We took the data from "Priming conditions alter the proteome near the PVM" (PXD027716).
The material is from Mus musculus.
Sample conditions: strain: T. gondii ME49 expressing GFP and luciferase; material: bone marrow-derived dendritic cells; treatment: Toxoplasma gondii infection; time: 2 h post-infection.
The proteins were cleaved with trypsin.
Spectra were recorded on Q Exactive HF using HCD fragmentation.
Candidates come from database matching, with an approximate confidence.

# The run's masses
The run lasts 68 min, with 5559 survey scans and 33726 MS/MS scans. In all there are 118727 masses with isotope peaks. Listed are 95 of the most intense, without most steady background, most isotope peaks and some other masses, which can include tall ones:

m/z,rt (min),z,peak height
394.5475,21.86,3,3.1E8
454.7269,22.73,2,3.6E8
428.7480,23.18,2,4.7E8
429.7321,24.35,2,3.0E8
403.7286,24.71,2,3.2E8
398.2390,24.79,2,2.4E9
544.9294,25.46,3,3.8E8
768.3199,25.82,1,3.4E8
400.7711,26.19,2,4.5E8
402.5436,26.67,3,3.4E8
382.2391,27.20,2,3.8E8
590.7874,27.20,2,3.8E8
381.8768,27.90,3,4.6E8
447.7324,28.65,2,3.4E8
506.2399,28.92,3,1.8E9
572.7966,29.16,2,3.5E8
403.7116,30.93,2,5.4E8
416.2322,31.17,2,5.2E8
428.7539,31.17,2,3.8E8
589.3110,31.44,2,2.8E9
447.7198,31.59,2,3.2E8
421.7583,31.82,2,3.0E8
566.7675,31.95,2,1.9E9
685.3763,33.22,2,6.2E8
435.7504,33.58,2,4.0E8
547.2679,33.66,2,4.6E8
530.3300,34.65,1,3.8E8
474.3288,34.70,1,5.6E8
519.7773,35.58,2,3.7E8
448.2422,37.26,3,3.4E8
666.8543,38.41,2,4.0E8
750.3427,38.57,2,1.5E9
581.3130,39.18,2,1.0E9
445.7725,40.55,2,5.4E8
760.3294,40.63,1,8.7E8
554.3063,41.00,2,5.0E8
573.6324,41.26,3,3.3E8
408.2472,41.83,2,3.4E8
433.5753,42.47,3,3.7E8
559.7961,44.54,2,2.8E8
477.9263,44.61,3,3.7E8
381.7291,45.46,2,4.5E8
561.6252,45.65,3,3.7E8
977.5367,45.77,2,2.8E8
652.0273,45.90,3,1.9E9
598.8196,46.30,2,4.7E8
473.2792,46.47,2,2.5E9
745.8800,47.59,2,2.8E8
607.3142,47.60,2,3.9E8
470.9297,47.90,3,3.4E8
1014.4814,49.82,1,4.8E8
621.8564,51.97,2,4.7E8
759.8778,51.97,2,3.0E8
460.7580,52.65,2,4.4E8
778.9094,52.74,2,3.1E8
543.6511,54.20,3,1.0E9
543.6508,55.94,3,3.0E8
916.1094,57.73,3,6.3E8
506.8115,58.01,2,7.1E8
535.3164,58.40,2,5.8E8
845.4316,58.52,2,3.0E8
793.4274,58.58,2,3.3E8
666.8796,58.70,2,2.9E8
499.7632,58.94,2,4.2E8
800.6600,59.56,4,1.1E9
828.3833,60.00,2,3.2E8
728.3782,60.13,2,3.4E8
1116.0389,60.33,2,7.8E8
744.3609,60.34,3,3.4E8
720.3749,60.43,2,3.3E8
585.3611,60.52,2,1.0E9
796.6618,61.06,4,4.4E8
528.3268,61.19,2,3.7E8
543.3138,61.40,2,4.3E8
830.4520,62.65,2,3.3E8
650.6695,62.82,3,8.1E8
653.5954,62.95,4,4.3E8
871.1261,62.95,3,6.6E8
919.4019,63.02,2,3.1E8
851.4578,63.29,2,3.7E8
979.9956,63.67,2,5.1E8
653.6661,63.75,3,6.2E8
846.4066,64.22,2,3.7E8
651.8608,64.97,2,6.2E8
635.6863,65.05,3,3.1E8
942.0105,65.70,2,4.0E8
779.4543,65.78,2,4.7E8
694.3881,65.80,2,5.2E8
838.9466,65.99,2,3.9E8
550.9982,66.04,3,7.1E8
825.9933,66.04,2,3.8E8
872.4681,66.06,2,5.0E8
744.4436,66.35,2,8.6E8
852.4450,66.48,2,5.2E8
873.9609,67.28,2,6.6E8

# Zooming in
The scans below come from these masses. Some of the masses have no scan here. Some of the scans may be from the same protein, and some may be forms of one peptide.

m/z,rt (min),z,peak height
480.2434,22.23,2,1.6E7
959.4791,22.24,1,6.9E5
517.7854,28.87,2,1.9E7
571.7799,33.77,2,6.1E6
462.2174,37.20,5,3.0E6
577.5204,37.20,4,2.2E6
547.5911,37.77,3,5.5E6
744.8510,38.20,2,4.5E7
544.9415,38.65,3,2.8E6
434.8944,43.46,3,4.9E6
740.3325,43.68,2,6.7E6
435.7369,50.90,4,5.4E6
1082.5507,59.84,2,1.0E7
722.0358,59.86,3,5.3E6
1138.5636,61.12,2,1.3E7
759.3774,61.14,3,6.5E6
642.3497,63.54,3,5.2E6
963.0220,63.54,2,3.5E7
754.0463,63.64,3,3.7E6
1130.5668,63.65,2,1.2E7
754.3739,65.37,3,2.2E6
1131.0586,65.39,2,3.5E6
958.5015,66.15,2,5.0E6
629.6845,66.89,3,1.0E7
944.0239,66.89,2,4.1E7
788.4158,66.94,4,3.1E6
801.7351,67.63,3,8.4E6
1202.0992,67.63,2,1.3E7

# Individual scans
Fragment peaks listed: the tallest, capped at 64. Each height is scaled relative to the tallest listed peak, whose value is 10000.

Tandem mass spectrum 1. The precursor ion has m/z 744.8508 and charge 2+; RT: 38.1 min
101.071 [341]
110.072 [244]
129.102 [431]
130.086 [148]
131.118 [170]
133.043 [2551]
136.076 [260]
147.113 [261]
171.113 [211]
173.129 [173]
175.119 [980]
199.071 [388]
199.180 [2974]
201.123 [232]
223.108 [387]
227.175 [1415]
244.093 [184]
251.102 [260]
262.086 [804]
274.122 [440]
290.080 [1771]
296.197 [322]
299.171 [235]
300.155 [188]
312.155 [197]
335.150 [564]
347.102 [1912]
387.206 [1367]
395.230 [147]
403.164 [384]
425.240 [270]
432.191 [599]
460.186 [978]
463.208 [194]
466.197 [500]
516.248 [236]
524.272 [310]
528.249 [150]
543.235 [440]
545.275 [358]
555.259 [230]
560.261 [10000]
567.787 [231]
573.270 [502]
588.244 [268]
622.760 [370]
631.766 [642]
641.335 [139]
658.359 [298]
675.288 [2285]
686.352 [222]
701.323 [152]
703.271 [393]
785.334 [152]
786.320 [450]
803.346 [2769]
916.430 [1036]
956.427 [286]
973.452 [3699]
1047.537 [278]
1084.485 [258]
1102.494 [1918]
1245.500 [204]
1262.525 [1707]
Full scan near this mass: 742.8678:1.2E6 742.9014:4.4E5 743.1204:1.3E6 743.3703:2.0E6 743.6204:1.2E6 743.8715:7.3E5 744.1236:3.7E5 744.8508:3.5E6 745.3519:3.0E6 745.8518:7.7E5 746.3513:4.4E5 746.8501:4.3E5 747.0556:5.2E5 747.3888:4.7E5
Ion assignments: 175.12 y1, 335.15 y2, 463.21 y3, 560.26 y4, 675.29 y5, 803.35 y6, 916.43 y7, 973.45 y8, 1102.49 y9, 1262.53 y10, 631.77 y10²⁺, 227.18 b2, 387.21 b3, 516.25 b4, 573.27 b5, 686.35 b6, 543.24 y4-NH3, 785.33 y6-H2O, 786.32 y6-NH3, 956.43 y8-NH3, 1084.49 y9-H2O, 1245.50 y10-NH3, 622.76 y10-H2O²⁺, 555.26 b5-H2O, 199.18 a2, 545.28 a5, 658.36 a6, 171.11 internal GL, 244.09 internal QD, 262.09 internal C(cam)E-CO, 274.12 internal LC(cam), 290.08 internal C(cam)E, 299.17 internal GLQ, 300.16 internal EGL, 347.10 internal C(cam)EG, 403.16 internal LC(cam)E, 460.19 internal LC(cam)EG, 101.07 imm. Q, 133.04 imm. C(cam)
Candidates:
  LLC(cam)EGLQDPQC(cam)R - 0.99
Protein: Ribonuclease inhibitor (Rnh1, Q91VI7)

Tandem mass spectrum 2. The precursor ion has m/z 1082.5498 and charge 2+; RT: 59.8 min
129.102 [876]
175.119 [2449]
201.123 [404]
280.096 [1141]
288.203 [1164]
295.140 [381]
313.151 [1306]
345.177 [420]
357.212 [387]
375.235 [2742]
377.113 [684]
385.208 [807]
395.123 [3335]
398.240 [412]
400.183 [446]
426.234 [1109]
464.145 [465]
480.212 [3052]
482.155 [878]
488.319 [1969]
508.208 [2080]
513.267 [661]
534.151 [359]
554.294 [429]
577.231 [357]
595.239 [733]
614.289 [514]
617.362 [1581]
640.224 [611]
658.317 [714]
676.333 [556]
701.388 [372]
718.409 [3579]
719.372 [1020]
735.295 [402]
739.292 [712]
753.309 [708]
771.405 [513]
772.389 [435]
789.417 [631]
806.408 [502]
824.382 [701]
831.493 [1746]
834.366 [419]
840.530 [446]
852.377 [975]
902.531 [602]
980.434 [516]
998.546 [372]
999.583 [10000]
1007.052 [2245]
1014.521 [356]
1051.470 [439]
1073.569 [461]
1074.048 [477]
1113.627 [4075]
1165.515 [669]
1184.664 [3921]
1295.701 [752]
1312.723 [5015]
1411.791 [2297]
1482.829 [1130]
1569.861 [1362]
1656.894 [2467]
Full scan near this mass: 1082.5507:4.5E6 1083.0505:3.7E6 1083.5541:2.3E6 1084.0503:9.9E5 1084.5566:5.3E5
Ion assignments: 175.12 y1, 288.20 y2, 375.24 y3, 488.32 y4, 617.36 y5, 718.41 y6, 831.49 y7, 902.53 y8, 999.58 y9, 1113.63 y10, 1184.66 y11, 1312.72 y12, 1411.79 y13, 1482.83 y14, 1569.86 y15, 1656.89 y16, 1007.05 y19²⁺, 280.10 b2, 395.12 b3, 508.21 b4, 595.24 b5, 753.31 b7, 852.38 b8, 980.43 b9, 1051.47 b10, 1165.52 b11, 701.39 y6-NH3, 1295.70 y12-NH3, 998.55 y19-NH3²⁺, 377.11 b3-H2O, 577.23 b5-H2O, 735.30 b7-H2O, 834.37 b8-H2O, 480.21 a4, 824.38 a8, 201.12 internal IS, 345.18 internal SSAV, 357.21 internal KDI
Candidates:
  C(triox)KDISSAVQANPALTELSLR - 0.85
  another sequence or form - 0.15
Protein: Ribonuclease inhibitor (Rnh1, Q91VI7)

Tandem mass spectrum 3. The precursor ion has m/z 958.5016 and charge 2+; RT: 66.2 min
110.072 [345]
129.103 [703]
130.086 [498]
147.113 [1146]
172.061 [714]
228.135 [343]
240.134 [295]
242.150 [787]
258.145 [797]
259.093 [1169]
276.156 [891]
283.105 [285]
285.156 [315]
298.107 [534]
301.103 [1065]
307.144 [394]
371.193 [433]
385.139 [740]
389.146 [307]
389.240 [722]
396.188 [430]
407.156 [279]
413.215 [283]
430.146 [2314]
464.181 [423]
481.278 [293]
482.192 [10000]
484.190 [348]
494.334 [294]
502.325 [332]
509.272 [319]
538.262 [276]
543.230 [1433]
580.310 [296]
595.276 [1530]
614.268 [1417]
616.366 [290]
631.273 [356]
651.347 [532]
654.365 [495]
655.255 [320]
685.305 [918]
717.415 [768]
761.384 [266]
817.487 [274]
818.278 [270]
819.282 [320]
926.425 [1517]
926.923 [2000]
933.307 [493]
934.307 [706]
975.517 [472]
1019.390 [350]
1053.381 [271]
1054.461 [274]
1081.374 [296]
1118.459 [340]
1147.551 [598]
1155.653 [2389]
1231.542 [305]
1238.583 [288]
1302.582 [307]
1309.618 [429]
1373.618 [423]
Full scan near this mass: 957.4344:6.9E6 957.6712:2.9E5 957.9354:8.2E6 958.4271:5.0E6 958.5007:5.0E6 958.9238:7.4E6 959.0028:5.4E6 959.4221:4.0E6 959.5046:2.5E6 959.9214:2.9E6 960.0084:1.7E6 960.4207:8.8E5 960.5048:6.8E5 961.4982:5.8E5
Ion assignments: 147.11 y1, 298.11 y2, 385.14 y3, 482.19 y4, 595.28 y5, 975.52 y9, 285.16 b3, 413.22 b5, 129.10 y1-H2O, 130.09 y1-NH3, 464.18 y4-H2O, 396.19 b5-NH3, 509.27 b6-NH3, 580.31 b7-NH3, 651.35 b8-NH3, 242.15 internal AGI, 494.33 internal PGLLL
Candidates:
  LGNAGIAALC(cam)PGLLLPSC(triox)K - 0.30
  another sequence or form - 0.70
Protein: Ribonuclease inhibitor (Rnh1, Q91VI7), if the peptide is right

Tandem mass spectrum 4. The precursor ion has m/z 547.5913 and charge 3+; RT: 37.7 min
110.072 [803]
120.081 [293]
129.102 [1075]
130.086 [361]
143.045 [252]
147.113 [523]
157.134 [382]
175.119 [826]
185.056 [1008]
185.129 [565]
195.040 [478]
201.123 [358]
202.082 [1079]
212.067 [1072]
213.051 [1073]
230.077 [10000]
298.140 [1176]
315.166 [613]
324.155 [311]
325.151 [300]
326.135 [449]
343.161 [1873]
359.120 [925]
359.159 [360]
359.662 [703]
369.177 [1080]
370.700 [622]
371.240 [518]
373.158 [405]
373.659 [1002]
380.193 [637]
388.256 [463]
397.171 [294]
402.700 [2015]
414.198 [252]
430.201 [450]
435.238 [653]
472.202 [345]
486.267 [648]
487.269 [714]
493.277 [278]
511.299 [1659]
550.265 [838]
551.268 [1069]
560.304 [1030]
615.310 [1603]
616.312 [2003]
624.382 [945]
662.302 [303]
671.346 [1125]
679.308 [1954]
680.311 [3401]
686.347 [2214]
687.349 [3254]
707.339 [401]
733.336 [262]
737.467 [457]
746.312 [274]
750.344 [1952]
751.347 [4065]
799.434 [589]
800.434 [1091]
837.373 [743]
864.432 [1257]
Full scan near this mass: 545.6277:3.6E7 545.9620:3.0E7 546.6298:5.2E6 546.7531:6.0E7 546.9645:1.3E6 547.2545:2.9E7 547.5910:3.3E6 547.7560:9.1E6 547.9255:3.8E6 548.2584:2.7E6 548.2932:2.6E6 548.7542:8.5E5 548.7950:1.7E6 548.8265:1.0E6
Ion assignments: 147.11 y1, 388.26 y4, 560.30 y6, 707.34 y7, 402.70 y8²⁺, 380.19 b3, 493.28 b4, 837.37 b7, 129.10 y1-H2O, 130.09 y1-NH3, 370.70 y8-CH4SO²⁺, 110.07 imm. H
Candidates:
  ELHLNDN(deam)PM(ox)GDAGLK - 0.55
  ELHLN(deam)DNPM(ox)GDAGLK - 0.35
Protein: Ribonuclease inhibitor (Rnh1, Q91VI7)

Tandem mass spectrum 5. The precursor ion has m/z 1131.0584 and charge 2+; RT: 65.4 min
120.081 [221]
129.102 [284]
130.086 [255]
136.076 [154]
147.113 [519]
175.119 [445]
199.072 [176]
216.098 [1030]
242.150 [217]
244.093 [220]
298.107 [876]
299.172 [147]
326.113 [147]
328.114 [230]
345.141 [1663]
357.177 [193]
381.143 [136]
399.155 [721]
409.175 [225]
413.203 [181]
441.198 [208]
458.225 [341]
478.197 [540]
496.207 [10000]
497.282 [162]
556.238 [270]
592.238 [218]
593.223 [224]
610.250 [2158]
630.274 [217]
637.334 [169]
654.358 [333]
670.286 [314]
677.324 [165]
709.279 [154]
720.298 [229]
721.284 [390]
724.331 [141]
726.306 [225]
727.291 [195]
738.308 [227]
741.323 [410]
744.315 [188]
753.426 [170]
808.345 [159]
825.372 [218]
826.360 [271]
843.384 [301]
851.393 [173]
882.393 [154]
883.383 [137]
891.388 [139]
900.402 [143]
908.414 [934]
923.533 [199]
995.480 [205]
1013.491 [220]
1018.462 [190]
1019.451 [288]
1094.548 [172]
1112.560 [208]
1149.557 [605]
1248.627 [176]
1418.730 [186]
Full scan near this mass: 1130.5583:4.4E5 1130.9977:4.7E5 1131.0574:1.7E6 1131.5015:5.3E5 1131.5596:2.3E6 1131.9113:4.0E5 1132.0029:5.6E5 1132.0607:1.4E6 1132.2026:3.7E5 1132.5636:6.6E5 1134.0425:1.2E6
Ion assignments: 147.11 y1, 298.11 y2, 399.16 y3, 496.21 y4, 610.25 y5, 738.31 y6, 851.39 y7, 908.41 y8, 1149.56 y10, 1248.63 y11, 1418.73 y13, 216.10 b2, 345.14 b3, 458.23 b4, 630.27 b6, 744.32 b8, 843.38 b9, 900.40 b10, 1013.49 b11, 1112.56 b12, 129.10 y1-H2O, 130.09 y1-NH3, 381.14 y3-H2O, 478.20 y4-H2O, 592.24 y5-H2O, 593.22 y5-NH3, 720.30 y6-H2O, 721.28 y6-NH3, 891.39 y8-NH3, 1018.46 y9-H2O, 1019.45 y9-NH3, 199.07 b2-NH3, 328.11 b3-NH3, 441.20 b4-NH3, 726.31 b8-H2O, 727.29 b8-NH3, 825.37 b9-H2O, 826.36 b9-NH3, 882.39 b10-H2O, 883.38 b10-NH3, 995.48 b11-H2O, 1094.55 b12-H2O, 242.15 internal LQ, 244.09 internal NE, 299.17 internal LQG, 357.18 internal NEL
Candidates:
  TNELGDGGVGLVLQGLQNPTC(triox)K - 0.90
Protein: Ribonuclease inhibitor (Rnh1, Q91VI7)

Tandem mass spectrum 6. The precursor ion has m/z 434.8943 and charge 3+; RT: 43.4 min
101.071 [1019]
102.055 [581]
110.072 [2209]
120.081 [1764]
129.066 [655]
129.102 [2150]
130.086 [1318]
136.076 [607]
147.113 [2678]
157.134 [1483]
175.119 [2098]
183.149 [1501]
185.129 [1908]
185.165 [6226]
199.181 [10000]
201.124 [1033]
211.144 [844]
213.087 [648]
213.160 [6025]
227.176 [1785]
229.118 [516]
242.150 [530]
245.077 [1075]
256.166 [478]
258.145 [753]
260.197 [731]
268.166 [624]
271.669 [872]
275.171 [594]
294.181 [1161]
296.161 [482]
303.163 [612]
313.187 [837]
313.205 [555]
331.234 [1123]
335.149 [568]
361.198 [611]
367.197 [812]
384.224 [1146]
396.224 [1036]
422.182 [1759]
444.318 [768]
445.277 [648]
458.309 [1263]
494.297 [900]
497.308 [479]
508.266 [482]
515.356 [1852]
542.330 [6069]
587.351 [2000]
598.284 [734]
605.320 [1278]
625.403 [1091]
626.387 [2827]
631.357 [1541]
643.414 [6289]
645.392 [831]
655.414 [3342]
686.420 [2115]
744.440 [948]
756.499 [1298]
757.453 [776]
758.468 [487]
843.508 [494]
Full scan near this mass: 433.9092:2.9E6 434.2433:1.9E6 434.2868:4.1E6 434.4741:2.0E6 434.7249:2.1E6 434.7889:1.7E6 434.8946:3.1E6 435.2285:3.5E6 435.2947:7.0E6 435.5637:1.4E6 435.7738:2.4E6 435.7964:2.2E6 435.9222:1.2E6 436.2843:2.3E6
Ion assignments: 147.11 y1, 294.18 y2, 494.30 y4, 631.36 y5, 744.44 y6, 843.51 y7, 129.10 y1-H2O, 130.09 y1-NH3, 102.06 imm. E, 110.07 imm. H, 120.08 imm. F
Candidates:
  TNDEVIHSIFK - 0.90
Protein: Transportin-3 (Tnpo3, Q6P2B1)
Looks chimeric with: LIQALALK, charge 2, m/z 435.29; its peaks: 227.18 b2, 260.20 y2, 331.23 y3, 444.32 y4, 515.36 y5, 643.41 y6, 756.50 y7

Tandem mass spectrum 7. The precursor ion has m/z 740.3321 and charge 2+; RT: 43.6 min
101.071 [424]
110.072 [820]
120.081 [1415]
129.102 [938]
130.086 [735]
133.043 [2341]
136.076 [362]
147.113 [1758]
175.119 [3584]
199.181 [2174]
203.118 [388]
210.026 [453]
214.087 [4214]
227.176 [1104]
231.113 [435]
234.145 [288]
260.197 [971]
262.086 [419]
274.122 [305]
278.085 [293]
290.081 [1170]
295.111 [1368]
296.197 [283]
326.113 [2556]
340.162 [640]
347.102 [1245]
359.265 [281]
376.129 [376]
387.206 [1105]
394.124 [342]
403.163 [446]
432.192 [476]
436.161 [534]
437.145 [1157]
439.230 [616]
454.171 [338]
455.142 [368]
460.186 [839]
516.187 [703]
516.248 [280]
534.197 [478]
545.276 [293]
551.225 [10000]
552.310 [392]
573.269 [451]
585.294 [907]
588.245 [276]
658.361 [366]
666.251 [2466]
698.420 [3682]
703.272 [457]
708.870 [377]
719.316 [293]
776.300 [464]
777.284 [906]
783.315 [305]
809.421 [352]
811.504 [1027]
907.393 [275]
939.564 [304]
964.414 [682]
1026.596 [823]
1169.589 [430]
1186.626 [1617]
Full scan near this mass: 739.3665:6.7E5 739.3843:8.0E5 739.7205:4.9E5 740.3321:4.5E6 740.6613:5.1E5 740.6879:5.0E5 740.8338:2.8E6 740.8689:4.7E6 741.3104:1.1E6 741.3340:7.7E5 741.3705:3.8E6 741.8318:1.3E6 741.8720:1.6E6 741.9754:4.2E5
Relative to scan 1, this peptide measures about 9.04 Da lighter. Recurring here: scan 1's b2, b3, b4, b5 and y1. Moved by the same mass: scan 1's y2 to 326.11, y3 to 454.17, y4 to 551.23, y5 to 666.25, y7 to 907.39.
Ion assignments: 175.12 y1, 326.11 y2, 454.17 y3, 551.23 y4, 666.25 y5, 907.39 y7, 964.41 y8, 227.18 b2, 387.21 b3, 516.25 b4, 573.27 b5, 436.16 y3-H2O, 437.15 y3-NH3, 534.20 y4-NH3, 776.30 y6-H2O, 777.28 y6-NH3, 199.18 a2, 545.28 a5, 262.09 internal C(cam)E-CO, 274.12 internal LC(cam), 290.08 internal C(cam)E, 347.10 internal C(cam)EG, 403.16 internal LC(cam)E, 460.19 internal LC(cam)EG, 101.07 imm. Q, 133.04 imm. C(cam)
Candidates:
  LLC(cam)EGLQDPQC(triox)R - 0.90
Protein: Ribonuclease inhibitor (Rnh1, Q91VI7)

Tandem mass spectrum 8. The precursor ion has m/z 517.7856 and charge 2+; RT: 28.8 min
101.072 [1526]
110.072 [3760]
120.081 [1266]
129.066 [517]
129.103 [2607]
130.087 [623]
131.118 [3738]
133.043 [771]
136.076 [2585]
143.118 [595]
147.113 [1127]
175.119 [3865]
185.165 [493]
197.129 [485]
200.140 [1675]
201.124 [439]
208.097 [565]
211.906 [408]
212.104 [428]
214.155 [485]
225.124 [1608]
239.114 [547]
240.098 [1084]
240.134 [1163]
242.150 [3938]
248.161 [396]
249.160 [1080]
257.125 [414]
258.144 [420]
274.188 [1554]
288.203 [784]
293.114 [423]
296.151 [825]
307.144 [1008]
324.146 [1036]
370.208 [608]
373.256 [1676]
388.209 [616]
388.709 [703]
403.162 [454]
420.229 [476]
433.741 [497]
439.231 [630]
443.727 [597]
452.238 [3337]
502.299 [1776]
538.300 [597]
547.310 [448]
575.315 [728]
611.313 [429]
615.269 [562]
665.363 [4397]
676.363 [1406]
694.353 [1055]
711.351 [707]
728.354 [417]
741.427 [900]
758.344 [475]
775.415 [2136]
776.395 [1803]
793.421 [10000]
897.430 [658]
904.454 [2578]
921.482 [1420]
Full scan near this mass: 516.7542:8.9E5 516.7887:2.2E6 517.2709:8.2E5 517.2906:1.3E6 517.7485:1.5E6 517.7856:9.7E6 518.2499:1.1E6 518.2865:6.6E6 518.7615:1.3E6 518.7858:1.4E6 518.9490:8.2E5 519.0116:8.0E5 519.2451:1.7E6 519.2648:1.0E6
Ion assignments: 175.12 y1, 274.19 y2, 373.26 y3, 502.30 y4, 665.36 y5, 793.42 y6, 921.48 y7, 242.15 b2, 370.21 b3, 775.42 y6-H2O, 776.40 y6-NH3, 388.21 y6-H2O²⁺, 904.45 y7-NH3, 452.24 y7-H2O²⁺, 225.12 b2-NH3, 214.16 a2, 257.13 internal QQ, 293.11 internal YE, 101.07 imm. Q, 136.08 imm. Y
Candidates:
  IQQYEVVR - 0.99
Protein: Ribonuclease inhibitor (Rnh1, Q91VI7)

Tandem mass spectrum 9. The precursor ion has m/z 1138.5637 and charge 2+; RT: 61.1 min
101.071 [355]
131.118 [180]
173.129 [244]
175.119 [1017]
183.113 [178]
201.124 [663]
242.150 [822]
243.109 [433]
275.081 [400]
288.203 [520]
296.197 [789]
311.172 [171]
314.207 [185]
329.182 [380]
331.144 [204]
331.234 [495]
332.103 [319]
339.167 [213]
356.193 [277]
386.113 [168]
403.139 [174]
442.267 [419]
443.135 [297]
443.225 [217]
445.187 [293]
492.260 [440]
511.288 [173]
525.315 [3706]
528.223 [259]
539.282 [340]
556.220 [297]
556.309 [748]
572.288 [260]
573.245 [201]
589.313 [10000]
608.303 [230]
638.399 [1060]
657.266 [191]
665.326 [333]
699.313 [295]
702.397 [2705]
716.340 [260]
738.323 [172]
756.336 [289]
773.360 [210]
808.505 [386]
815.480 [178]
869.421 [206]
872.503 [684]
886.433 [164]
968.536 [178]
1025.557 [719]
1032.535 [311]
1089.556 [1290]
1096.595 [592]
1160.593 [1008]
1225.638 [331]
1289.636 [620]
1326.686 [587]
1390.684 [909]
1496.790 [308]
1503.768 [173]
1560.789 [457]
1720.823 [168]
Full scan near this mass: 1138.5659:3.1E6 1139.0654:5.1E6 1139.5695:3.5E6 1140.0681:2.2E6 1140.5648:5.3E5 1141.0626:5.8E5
Ion assignments: 175.12 y1, 288.20 y2, 492.26 y4, 589.31 y5, 702.40 y6, 815.48 y7, 872.50 y8, 1032.54 y9, 1089.56 y10, 1160.59 y11, 1289.64 y12, 1390.68 y13, 1503.77 y14, 1560.79 y15, 1720.82 y16, 201.12 b2, 314.21 b3, 442.27 b4, 556.31 b5, 716.34 b6, 773.36 b7, 525.32 y5-CH4SO, 572.29 y5-NH3, 638.40 y6-CH4SO, 808.51 y8-CH4SO, 968.54 y9-CH4SO, 1025.56 y10-CH4SO, 1096.60 y11-CH4SO, 1225.64 y12-CH4SO, 1326.69 y13-CH4SO, 1496.79 y15-CH4SO, 183.11 b2-H2O, 296.20 b3-H2O, 539.28 b5-NH3, 699.31 b6-NH3, 756.34 b7-NH3, 869.42 b8-NH3, 173.13 a2, 242.15 internal LQ, 243.11 internal QN, 275.08 internal NC(cam), 311.17 internal SLQ-H2O, 329.18 internal SLQ, 331.14 internal C(cam)GL, 332.10 internal NC(cam)G, 356.19 internal LQN, 403.14 internal QNC(cam), 443.23 internal SLQN, 445.19 internal NC(cam)GL, 101.07 imm. Q
Candidates:
  LSLQNC(cam)GLTEAGC(cam)GILPGM(ox)LR - 0.99
Protein: Ribonuclease inhibitor (Rnh1, Q91VI7)

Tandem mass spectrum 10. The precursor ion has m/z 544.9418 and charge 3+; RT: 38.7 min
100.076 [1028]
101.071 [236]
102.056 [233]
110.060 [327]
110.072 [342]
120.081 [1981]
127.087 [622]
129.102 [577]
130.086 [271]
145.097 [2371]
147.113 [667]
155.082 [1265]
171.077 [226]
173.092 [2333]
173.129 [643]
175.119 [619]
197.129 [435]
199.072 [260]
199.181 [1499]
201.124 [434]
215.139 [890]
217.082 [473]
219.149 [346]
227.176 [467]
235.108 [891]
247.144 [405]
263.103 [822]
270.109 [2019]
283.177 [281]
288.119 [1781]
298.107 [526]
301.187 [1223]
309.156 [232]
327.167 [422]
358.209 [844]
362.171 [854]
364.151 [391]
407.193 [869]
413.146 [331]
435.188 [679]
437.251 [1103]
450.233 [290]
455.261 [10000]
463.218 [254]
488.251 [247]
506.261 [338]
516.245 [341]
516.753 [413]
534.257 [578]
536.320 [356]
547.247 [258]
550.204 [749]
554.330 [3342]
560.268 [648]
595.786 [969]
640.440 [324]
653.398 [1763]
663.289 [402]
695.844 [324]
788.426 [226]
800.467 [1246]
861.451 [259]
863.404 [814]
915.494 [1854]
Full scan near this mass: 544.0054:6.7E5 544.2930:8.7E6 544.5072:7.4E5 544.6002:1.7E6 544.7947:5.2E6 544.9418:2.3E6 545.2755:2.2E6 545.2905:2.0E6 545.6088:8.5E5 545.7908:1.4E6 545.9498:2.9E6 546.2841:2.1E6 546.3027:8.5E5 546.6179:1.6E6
Ion assignments: 175.12 y1, 547.25 y5, 788.43 y7, 516.75 y9²⁺, 560.27 y10²⁺, 595.79 y11²⁺, 695.84 y13²⁺, 450.23 y8-H2O²⁺, 102.06 a1, 215.14 a2
Candidates:
  ELSLASN(deam)ELKDEGAR - 0.80
  another sequence or form - 0.20
Protein: Ribonuclease inhibitor (Rnh1, Q91VI7), if the peptide is right

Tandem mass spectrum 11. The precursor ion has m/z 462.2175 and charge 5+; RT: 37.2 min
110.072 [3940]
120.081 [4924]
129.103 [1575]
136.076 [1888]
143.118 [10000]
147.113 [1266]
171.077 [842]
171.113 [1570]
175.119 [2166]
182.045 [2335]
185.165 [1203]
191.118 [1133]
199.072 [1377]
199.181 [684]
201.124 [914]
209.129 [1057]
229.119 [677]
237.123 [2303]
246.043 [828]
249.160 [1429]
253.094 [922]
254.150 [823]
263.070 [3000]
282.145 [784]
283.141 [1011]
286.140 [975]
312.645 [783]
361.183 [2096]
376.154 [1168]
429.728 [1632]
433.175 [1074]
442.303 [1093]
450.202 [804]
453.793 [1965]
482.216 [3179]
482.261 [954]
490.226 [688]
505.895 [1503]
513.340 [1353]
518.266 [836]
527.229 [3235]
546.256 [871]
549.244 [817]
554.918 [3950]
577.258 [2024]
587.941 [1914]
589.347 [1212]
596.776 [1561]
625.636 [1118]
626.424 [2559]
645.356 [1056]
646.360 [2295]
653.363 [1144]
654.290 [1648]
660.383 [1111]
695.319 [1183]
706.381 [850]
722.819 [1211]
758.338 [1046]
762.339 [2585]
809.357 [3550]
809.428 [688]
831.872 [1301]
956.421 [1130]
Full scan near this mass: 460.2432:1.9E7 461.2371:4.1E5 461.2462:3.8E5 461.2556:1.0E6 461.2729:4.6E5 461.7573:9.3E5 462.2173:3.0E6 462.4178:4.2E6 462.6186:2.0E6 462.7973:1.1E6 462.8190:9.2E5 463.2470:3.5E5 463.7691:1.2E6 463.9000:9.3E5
Ion assignments: 175.12 y1, 361.18 y3, 490.23 y4, 577.26 y5, 762.34 y7, 450.20 y8²⁺, 956.42 y9, 596.78 y11²⁺, 654.29 y12²⁺, 722.82 y13²⁺, 482.22 y13³⁺, 758.34 y14²⁺, 505.90 y14³⁺, 831.87 y15²⁺, 554.92 y15³⁺, 587.94 y16³⁺, 625.64 y17³⁺, 171.11 b2, 286.14 b3, 433.18 b4, 546.26 b5, 482.26 b5-CH4SO, 143.12 a2, 518.27 a5, 201.12 internal LD-CO, 229.12 internal LD, 253.09 internal HD, 263.07 internal DM(ox), 376.15 internal LDM(ox), 110.07 imm. H, 120.08 imm. F
Candidates:
  GLDM(ox)LVFAHDHVGHGQSEGER - 0.99
Protein: Monoglyceride lipase (Mgll, O35678)

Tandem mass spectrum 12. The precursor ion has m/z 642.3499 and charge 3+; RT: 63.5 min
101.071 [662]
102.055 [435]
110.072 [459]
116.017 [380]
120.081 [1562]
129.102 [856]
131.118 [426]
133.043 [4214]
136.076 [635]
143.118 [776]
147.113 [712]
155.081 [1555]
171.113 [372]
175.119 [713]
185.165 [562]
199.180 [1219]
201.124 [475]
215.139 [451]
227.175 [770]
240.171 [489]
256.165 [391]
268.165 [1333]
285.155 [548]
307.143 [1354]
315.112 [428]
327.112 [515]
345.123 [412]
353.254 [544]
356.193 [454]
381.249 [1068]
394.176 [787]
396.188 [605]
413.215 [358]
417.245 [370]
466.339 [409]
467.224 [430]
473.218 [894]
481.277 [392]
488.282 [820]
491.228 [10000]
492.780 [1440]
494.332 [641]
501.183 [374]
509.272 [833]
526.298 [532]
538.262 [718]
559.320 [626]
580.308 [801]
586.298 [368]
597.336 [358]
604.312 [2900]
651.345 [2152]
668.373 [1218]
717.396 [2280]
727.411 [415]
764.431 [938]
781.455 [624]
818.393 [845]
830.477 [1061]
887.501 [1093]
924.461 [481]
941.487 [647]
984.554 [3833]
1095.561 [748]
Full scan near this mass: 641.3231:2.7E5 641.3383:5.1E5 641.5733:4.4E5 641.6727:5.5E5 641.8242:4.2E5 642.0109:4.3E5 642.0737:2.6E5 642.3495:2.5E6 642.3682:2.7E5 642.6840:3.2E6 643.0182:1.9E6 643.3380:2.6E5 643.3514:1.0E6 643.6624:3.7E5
Ion assignments: 147.11 y1, 307.14 y2, 394.18 y3, 491.23 y4, 604.31 y5, 717.40 y6, 830.48 y7, 887.50 y8, 984.55 y9, 492.78 y9²⁺, 171.11 b2, 285.16 b3, 356.19 b4, 413.22 b5, 526.30 b6, 597.34 b7, 668.37 b8, 781.46 b9, 941.49 b10, 1095.56 b12, 129.10 y1-H2O, 473.22 y4-H2O, 586.30 y5-H2O, 396.19 b5-NH3, 509.27 b6-NH3, 580.31 b7-NH3, 651.35 b8-NH3, 764.43 b9-NH3, 924.46 b10-NH3, 143.12 a2, 155.08 internal PG, 199.18 internal LL-CO, 227.18 internal LL, 256.17 internal IAA, 268.17 internal PGL, 315.11 internal C(cam)PG, 327.11 internal PSC(cam)-H2O, 345.12 internal PSC(cam), 381.25 internal PGLL, 494.33 internal PGLLL, 133.04 imm. C(cam)
Candidates:
  LGNAGIAALC(cam)PGLLLPSC(cam)K - 0.99
Protein: Ribonuclease inhibitor (Rnh1, Q91VI7)

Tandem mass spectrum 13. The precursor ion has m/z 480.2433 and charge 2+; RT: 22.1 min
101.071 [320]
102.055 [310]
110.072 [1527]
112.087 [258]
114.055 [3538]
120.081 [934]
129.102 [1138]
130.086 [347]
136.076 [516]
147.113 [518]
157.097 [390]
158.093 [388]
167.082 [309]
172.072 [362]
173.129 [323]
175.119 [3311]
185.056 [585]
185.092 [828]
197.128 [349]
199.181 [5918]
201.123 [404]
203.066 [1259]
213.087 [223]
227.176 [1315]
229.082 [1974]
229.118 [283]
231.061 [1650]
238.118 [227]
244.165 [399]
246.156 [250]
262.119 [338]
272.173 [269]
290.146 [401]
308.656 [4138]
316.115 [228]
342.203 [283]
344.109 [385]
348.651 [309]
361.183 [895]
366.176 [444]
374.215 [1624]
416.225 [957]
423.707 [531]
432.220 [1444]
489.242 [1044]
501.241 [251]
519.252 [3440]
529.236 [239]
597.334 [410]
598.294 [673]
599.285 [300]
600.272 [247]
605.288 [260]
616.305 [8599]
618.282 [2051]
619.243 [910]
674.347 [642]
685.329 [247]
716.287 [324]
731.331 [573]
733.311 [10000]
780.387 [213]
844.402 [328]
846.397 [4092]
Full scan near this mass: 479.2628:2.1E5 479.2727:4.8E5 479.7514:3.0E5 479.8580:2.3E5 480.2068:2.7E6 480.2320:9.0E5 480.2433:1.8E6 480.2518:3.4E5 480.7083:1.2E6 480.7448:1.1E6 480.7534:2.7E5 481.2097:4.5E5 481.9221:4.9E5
Ion assignments: 175.12 y1, 246.16 y2, 432.22 y4, 618.28 y6, 733.31 y7, 846.40 y8, 227.18 b2, 342.20 b3, 158.09 y1-NH3, 529.24 y5-H2O, 600.27 y6-H2O, 716.29 y7-NH3, 199.18 a2, 102.06 imm. E, 112.09 imm. R-NH3
Candidates:
  LLDADGEAR - 0.99
Protein: Treslin (Ticrr, Q8BQ33)

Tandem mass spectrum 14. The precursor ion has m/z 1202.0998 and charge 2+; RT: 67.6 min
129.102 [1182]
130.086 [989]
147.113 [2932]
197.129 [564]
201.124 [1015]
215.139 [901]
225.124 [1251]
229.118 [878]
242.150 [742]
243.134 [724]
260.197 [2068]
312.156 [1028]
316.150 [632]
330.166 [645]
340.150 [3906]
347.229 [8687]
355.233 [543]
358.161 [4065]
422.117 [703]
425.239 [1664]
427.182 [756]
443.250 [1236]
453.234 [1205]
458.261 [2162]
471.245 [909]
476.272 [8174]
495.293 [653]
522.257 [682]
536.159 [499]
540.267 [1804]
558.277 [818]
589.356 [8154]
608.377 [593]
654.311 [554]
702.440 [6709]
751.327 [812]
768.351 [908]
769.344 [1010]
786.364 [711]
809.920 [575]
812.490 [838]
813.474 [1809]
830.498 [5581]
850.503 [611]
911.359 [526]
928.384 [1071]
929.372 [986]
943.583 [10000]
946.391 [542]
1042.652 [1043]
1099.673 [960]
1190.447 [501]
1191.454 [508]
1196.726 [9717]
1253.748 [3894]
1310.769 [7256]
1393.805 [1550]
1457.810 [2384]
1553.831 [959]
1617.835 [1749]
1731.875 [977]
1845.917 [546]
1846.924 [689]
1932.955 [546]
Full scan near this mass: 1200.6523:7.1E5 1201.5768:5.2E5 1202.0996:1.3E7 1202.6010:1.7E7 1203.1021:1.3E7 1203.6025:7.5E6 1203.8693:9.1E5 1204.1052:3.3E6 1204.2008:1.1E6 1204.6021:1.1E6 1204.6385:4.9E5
Ion assignments: 147.11 y1, 260.20 y2, 347.23 y3, 476.27 y4, 589.36 y5, 702.44 y6, 830.50 y7, 943.58 y8, 1042.65 y9, 1099.67 y10, 1196.73 y11, 1253.75 y12, 1310.77 y13, 1457.81 y14, 1617.84 y15, 1731.88 y16, 1845.92 y17, 1932.96 y18, 243.13 b2, 358.16 b3, 471.25 b4, 558.28 b5, 786.36 b7, 946.39 b8, 129.10 y1-H2O, 130.09 y1-NH3, 458.26 y4-H2O, 812.49 y7-H2O, 813.47 y7-NH3, 1393.81 y14-CH4SO, 1553.83 y15-CH4SO, 225.12 b2-H2O, 340.15 b3-H2O, 453.23 b4-H2O, 540.27 b5-H2O, 654.31 b6-H2O, 768.35 b7-H2O, 769.34 b7-NH3, 928.38 b8-H2O, 929.37 b8-NH3, 1190.45 b11-NH3, 215.14 a2, 330.17 a3, 443.25 a4, 201.12 internal LS, 229.12 internal LD, 242.15 internal LQ, 316.15 internal DLS, 355.23 internal LQL, 422.12 internal NC(cam)M(ox), 495.29 internal PGVLQ, 536.16 internal NNC(cam)M(ox), 608.38 internal PGVLQL, 1191.45 b11-NH3 isotope, 1846.92 y17 isotope
Candidates:
  ELDLSNNC(cam)M(ox)GGPGVLQLLESLK - 0.99
Protein: Ribonuclease inhibitor (Rnh1, Q91VI7)

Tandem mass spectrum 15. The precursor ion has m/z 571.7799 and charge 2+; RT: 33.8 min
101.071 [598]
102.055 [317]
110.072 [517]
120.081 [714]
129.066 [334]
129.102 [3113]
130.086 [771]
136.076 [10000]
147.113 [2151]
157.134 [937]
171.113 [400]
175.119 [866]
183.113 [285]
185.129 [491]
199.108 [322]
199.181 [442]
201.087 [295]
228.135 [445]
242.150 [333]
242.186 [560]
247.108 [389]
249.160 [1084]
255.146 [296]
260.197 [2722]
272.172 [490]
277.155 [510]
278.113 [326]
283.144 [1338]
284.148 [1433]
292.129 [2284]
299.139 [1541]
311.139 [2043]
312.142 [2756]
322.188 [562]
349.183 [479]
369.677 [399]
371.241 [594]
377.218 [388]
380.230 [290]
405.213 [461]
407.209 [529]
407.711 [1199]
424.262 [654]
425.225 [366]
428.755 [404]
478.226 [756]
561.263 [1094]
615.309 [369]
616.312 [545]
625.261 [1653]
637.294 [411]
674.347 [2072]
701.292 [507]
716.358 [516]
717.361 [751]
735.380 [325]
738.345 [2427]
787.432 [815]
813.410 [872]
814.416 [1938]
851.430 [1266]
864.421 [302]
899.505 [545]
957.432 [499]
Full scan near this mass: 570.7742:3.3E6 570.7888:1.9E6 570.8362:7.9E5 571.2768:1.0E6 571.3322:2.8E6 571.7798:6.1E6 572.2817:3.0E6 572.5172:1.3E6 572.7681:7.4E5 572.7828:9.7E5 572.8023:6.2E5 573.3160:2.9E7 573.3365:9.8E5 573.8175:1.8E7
Ion assignments: 175.12 y1, 349.18 y3, 478.23 y4, 625.26 y5, 738.35 y6, 369.68 y6²⁺, 851.43 y7, 129.07 b2, 292.13 b3, 405.21 b4, 561.26 y5-CH4SO, 674.35 y6-CH4SO, 787.43 y7-CH4SO, 101.07 a2, 377.22 a4, 102.06 imm. E, 136.08 imm. Y
Candidates:
  GAYLLM(ox)ESSR - 0.99
Protein: Monoglyceride lipase (Mgll, O35678)

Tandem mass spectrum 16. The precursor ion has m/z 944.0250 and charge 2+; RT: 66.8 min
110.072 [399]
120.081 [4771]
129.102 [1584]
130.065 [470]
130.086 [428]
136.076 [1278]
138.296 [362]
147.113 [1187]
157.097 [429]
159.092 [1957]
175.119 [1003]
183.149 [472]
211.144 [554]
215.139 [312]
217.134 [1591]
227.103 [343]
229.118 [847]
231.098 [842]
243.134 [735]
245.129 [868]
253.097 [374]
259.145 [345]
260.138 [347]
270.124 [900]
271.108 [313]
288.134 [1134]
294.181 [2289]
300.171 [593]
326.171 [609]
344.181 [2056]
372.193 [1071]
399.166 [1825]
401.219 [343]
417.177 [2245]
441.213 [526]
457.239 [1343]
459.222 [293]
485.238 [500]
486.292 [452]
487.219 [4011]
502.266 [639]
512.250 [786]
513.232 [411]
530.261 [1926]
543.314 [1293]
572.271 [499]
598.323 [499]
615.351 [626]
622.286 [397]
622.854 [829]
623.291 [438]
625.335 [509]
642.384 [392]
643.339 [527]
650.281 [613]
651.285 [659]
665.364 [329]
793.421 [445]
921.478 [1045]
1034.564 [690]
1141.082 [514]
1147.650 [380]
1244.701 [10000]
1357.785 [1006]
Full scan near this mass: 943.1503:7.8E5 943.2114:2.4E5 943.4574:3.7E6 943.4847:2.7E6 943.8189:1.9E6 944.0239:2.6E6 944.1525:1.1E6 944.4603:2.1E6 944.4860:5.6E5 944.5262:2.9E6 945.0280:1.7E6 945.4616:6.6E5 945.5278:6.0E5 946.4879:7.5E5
Compared with scan 8, this peptide measures about 852.48 Da heavier. Recurring here: scan 8's y1, y5, y6 and y7.
Ion assignments: 175.12 y1, 665.36 y5, 793.42 y6, 921.48 y7, 1034.56 y8, 1147.65 y9, 1244.70 y10, 622.85 y10²⁺, 1357.79 y11, 288.13 b2, 417.18 b3, 530.26 b4, 643.34 b5, 270.12 b2-H2O, 399.17 b3-H2O, 512.25 b4-H2O, 625.34 b5-H2O, 260.14 a2, 502.27 a4, 615.35 a5, 183.15 internal LP-CO, 211.14 internal LP, 215.14 internal EL-CO, 229.12 internal EV, 231.10 internal TE, 243.13 internal EL, 326.17 internal TEL-H2O, 344.18 internal TEL, 136.08 imm. Y, 159.09 imm. W
Candidates:
  WTELLPLIQQYEVVR - 0.99
Protein: Ribonuclease inhibitor (Rnh1, Q91VI7)
Looks chimeric with: GVFPFPEVSQHELSEINQFVGPLEK, charge 3, m/z 943.15; its peaks: 147.11 y1, 157.10 b2, 401.22 b4, 486.29 y4, 543.31 y5, 642.38 y6

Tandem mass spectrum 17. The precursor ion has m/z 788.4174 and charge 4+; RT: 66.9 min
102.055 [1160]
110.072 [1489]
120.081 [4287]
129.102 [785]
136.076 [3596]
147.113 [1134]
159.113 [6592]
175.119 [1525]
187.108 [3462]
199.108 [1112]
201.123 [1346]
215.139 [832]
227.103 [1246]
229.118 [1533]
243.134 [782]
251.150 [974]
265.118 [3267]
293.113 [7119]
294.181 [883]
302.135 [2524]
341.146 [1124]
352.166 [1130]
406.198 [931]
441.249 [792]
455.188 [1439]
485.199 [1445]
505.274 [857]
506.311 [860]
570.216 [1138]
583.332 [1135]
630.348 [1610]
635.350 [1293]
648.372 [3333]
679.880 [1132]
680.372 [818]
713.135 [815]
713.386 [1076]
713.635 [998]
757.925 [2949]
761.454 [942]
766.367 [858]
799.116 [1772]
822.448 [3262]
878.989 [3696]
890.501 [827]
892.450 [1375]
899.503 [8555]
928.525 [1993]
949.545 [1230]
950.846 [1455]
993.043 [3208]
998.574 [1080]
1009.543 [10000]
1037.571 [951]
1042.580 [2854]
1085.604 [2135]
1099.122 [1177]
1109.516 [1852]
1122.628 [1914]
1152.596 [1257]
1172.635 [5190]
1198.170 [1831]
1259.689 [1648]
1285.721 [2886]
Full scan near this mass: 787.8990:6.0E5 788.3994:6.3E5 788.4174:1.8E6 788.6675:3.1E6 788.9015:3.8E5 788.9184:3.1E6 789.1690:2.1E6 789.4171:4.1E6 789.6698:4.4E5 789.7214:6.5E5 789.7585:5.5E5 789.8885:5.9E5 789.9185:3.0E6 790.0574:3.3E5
Ion assignments: 175.12 y1, 583.33 y5, 1009.54 y9, 505.27 y9²⁺, 1122.63 y10, 1259.69 y11, 630.35 y11²⁺, 679.88 y12²⁺, 757.93 y14²⁺, 822.45 y15²⁺, 878.99 y16²⁺, 928.53 y17²⁺, 993.04 y18²⁺, 1042.58 y19²⁺, 1099.12 y20²⁺, 1198.17 y22²⁺, 799.12 y22³⁺, 713.14 y26⁴⁺, 187.11 b2, 302.14 b3, 159.11 a2, 199.11 internal PT, 201.12 internal TV, 215.14 internal TL, 227.10 internal PE, 229.12 internal VE, 243.13 internal LE, 251.15 internal HL, 341.15 internal PEN, 455.19 internal PENN, 102.06 imm. E, 110.07 imm. H, 713.39 y26⁴⁺ isotope, 713.64 y26⁴⁺ 2nd isotope
Candidates:
  SVDPENNPTLVEVLEGVVHLPETVHTAVR - 0.99
Protein: Transportin-3 (Tnpo3, Q6P2B1)
Looks chimeric with: YEISSVPTFLFFK, charge 2, m/z 789.42; its peaks: 147.11 y1, 293.11 b2, 294.18 y2, 406.20 b3, 441.25 y3, 899.50 y7, 998.57 y8, 1085.60 y9, 1172.64 y10, 1285.72 y11

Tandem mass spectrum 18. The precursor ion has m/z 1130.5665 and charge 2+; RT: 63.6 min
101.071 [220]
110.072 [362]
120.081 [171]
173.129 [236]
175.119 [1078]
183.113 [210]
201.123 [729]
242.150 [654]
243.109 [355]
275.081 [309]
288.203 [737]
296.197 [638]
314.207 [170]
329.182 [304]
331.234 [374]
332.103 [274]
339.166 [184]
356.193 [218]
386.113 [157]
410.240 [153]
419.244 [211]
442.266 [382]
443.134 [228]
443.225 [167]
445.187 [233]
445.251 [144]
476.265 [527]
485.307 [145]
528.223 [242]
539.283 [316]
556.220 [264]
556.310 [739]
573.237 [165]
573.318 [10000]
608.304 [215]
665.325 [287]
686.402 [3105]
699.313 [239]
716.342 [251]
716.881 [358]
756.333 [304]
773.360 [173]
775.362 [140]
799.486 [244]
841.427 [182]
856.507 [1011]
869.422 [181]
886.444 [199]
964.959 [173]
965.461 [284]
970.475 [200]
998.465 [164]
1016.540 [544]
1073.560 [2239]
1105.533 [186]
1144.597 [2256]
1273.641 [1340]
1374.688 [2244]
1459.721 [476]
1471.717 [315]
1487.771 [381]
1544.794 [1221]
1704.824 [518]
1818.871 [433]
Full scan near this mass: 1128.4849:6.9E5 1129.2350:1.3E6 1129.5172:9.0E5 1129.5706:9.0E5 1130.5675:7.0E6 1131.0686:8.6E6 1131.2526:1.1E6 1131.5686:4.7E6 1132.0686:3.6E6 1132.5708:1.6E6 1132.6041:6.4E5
Relative to scan 9, the neutral mass is about 15.99 Da lighter. The peaks in common include that scan's b2, b3, b4, b5, b6, b7, y1 and y2. Moved by the same mass: scan 9's y4 to 476.27, y5 to 573.32, y6 to 686.40, y7 to 799.49, y8 to 856.51.
Ion assignments: 175.12 y1, 288.20 y2, 419.24 y3, 476.27 y4, 573.32 y5, 686.40 y6, 799.49 y7, 856.51 y8, 1016.54 y9, 1073.56 y10, 1144.60 y11, 1273.64 y12, 1374.69 y13, 1487.77 y14, 1544.79 y15, 1704.82 y16, 1818.87 y17, 201.12 b2, 314.21 b3, 442.27 b4, 556.31 b5, 716.34 b6, 773.36 b7, 886.44 b8, 964.96 y18-H2O²⁺, 965.46 y18-NH3²⁺, 183.11 b2-H2O, 296.20 b3-H2O, 539.28 b5-NH3, 699.31 b6-NH3, 756.33 b7-NH3, 869.42 b8-NH3, 970.48 b9-NH3, 173.13 a2, 242.15 internal LQ, 243.11 internal QN, 275.08 internal NC(cam), 329.18 internal SLQ, 332.10 internal NC(cam)G, 356.19 internal LQN, 443.23 internal SLQN, 445.19 internal NC(cam)GL, 101.07 imm. Q
Candidates:
  LSLQNC(cam)GLTEAGC(cam)GILPGMLR - 0.99
Protein: Ribonuclease inhibitor (Rnh1, Q91VI7)

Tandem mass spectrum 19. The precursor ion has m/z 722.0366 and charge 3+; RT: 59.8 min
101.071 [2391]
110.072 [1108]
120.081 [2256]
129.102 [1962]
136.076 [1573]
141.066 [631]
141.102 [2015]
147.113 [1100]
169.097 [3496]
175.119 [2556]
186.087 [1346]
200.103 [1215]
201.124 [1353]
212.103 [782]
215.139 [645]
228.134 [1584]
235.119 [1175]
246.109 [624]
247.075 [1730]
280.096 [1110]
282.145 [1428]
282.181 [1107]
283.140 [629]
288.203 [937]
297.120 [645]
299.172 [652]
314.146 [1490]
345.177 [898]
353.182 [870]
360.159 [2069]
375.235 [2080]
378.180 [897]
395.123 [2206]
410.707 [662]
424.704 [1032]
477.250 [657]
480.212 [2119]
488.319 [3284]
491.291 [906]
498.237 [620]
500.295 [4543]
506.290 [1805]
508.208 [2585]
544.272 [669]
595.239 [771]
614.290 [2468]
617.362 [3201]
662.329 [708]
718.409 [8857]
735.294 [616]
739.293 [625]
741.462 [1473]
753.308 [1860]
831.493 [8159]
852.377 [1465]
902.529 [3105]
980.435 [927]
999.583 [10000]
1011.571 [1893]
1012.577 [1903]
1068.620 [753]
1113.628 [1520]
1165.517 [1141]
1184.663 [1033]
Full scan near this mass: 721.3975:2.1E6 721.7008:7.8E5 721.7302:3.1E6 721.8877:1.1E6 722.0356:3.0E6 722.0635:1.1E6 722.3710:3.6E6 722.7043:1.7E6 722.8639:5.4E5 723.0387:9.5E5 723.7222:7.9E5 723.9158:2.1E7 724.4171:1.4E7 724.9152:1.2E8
Same neutral mass as scan 2, at another charge and at about the same time. The peaks in common include that scan's y4, y5, y6, y7, y8, y9, y10 and y11.
Ion assignments: 175.12 y1, 288.20 y2, 375.24 y3, 488.32 y4, 617.36 y5, 718.41 y6, 831.49 y7, 902.53 y8, 999.58 y9, 500.30 y9²⁺, 1113.63 y10, 1184.66 y11, 280.10 b2, 395.12 b3, 508.21 b4, 595.24 b5, 753.31 b7, 852.38 b8, 980.44 b9, 1165.52 b11, 491.29 y9-H2O²⁺, 735.29 b7-H2O, 480.21 a4, 141.10 internal PA-CO, 169.10 internal PA, 186.09 internal AN, 200.10 internal QA, 201.12 internal IS, 212.10 internal NP, 215.14 internal LT, 228.13 internal VQ, 246.11 internal SSA, 282.18 internal PAL, 283.14 internal ANP, 299.17 internal AVQ, 314.15 internal QAN, 345.18 internal SSAV, 101.07 imm. Q
Candidates:
  C(triox)KDISSAVQANPALTELSLR - 0.80
  another sequence or form - 0.20
Protein: Ribonuclease inhibitor (Rnh1, Q91VI7), if the peptide is right

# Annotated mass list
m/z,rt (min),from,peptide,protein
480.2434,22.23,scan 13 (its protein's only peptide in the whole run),LLDADGEAR,Ticrr (rests on one peptide)
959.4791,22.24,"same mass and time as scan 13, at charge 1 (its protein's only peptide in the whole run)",LLDADGEAR,Ticrr (rests on one peptide)
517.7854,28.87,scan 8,IQQYEVVR,Rnh1
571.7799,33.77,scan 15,GAYLLM(ox)ESSR,Mgll
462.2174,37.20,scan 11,GLDM(ox)LVFAHDHVGHGQSEGER,Mgll
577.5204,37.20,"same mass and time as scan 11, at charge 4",GLDM(ox)LVFAHDHVGHGQSEGER,Mgll
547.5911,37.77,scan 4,ELHLNDN(deam)PM(ox)GDAGLK (site uncertain),Rnh1
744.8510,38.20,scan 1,LLC(cam)EGLQDPQC(cam)R,Rnh1
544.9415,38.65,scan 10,ELSLASN(deam)ELKDEGAR (uncertain),"Rnh1, if the peptide is right"
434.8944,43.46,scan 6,TNDEVIHSIFK,Tnpo3
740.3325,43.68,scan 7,LLC(cam)EGLQDPQC(triox)R,Rnh1
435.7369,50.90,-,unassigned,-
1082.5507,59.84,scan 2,C(triox)KDISSAVQANPALTELSLR,Rnh1
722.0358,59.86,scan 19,C(triox)KDISSAVQANPALTELSLR (uncertain),"Rnh1, if the peptide is right"
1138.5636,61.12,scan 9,LSLQNC(cam)GLTEAGC(cam)GILPGM(ox)LR,Rnh1
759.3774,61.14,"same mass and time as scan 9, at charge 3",LSLQNC(cam)GLTEAGC(cam)GILPGM(ox)LR,Rnh1
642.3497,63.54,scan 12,LGNAGIAALC(cam)PGLLLPSC(cam)K,Rnh1
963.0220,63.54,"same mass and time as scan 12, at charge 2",LGNAGIAALC(cam)PGLLLPSC(cam)K,Rnh1
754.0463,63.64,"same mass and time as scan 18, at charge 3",LSLQNC(cam)GLTEAGC(cam)GILPGMLR,Rnh1
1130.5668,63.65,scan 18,LSLQNC(cam)GLTEAGC(cam)GILPGMLR,Rnh1
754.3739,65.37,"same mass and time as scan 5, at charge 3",TNELGDGGVGLVLQGLQNPTC(triox)K,Rnh1
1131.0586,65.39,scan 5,TNELGDGGVGLVLQGLQNPTC(triox)K,Rnh1
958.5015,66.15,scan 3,LGNAGIAALC(cam)PGLLLPSC(triox)K (only a guess),"Rnh1, if the peptide is right"
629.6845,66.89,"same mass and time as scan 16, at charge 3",WTELLPLIQQYEVVR,Rnh1
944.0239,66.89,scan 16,WTELLPLIQQYEVVR,Rnh1
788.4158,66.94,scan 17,SVDPENNPTLVEVLEGVVHLPETVHTAVR,Tnpo3
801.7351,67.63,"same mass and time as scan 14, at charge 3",ELDLSNNC(cam)M(ox)GGPGVLQLLESLK,Rnh1
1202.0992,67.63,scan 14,ELDLSNNC(cam)M(ox)GGPGVLQLLESLK,Rnh1

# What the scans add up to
- Scans 1, 2, 4, 5, 7, 8, 9, 12, 14, 16 and 18: 9 peptides of Ribonuclease inhibitor (Rnh1, Q91VI7). These scans cover residues 15-29, 40-81, 85-105, 112-138, 234-252 and 397-418 of its 456 residues. Scans 3, 10 and 19 may belong here too.
- Scans 6 and 17: 2 peptides of Transportin-3 (Tnpo3, Q6P2B1). These scans cover residues 356-366 and 450-478 of its 923 residues.
- Scans 11 and 15: 2 peptides of Monoglyceride lipase (Mgll, O35678). These scans cover residues 67-87 and 246-255 of its 303 residues.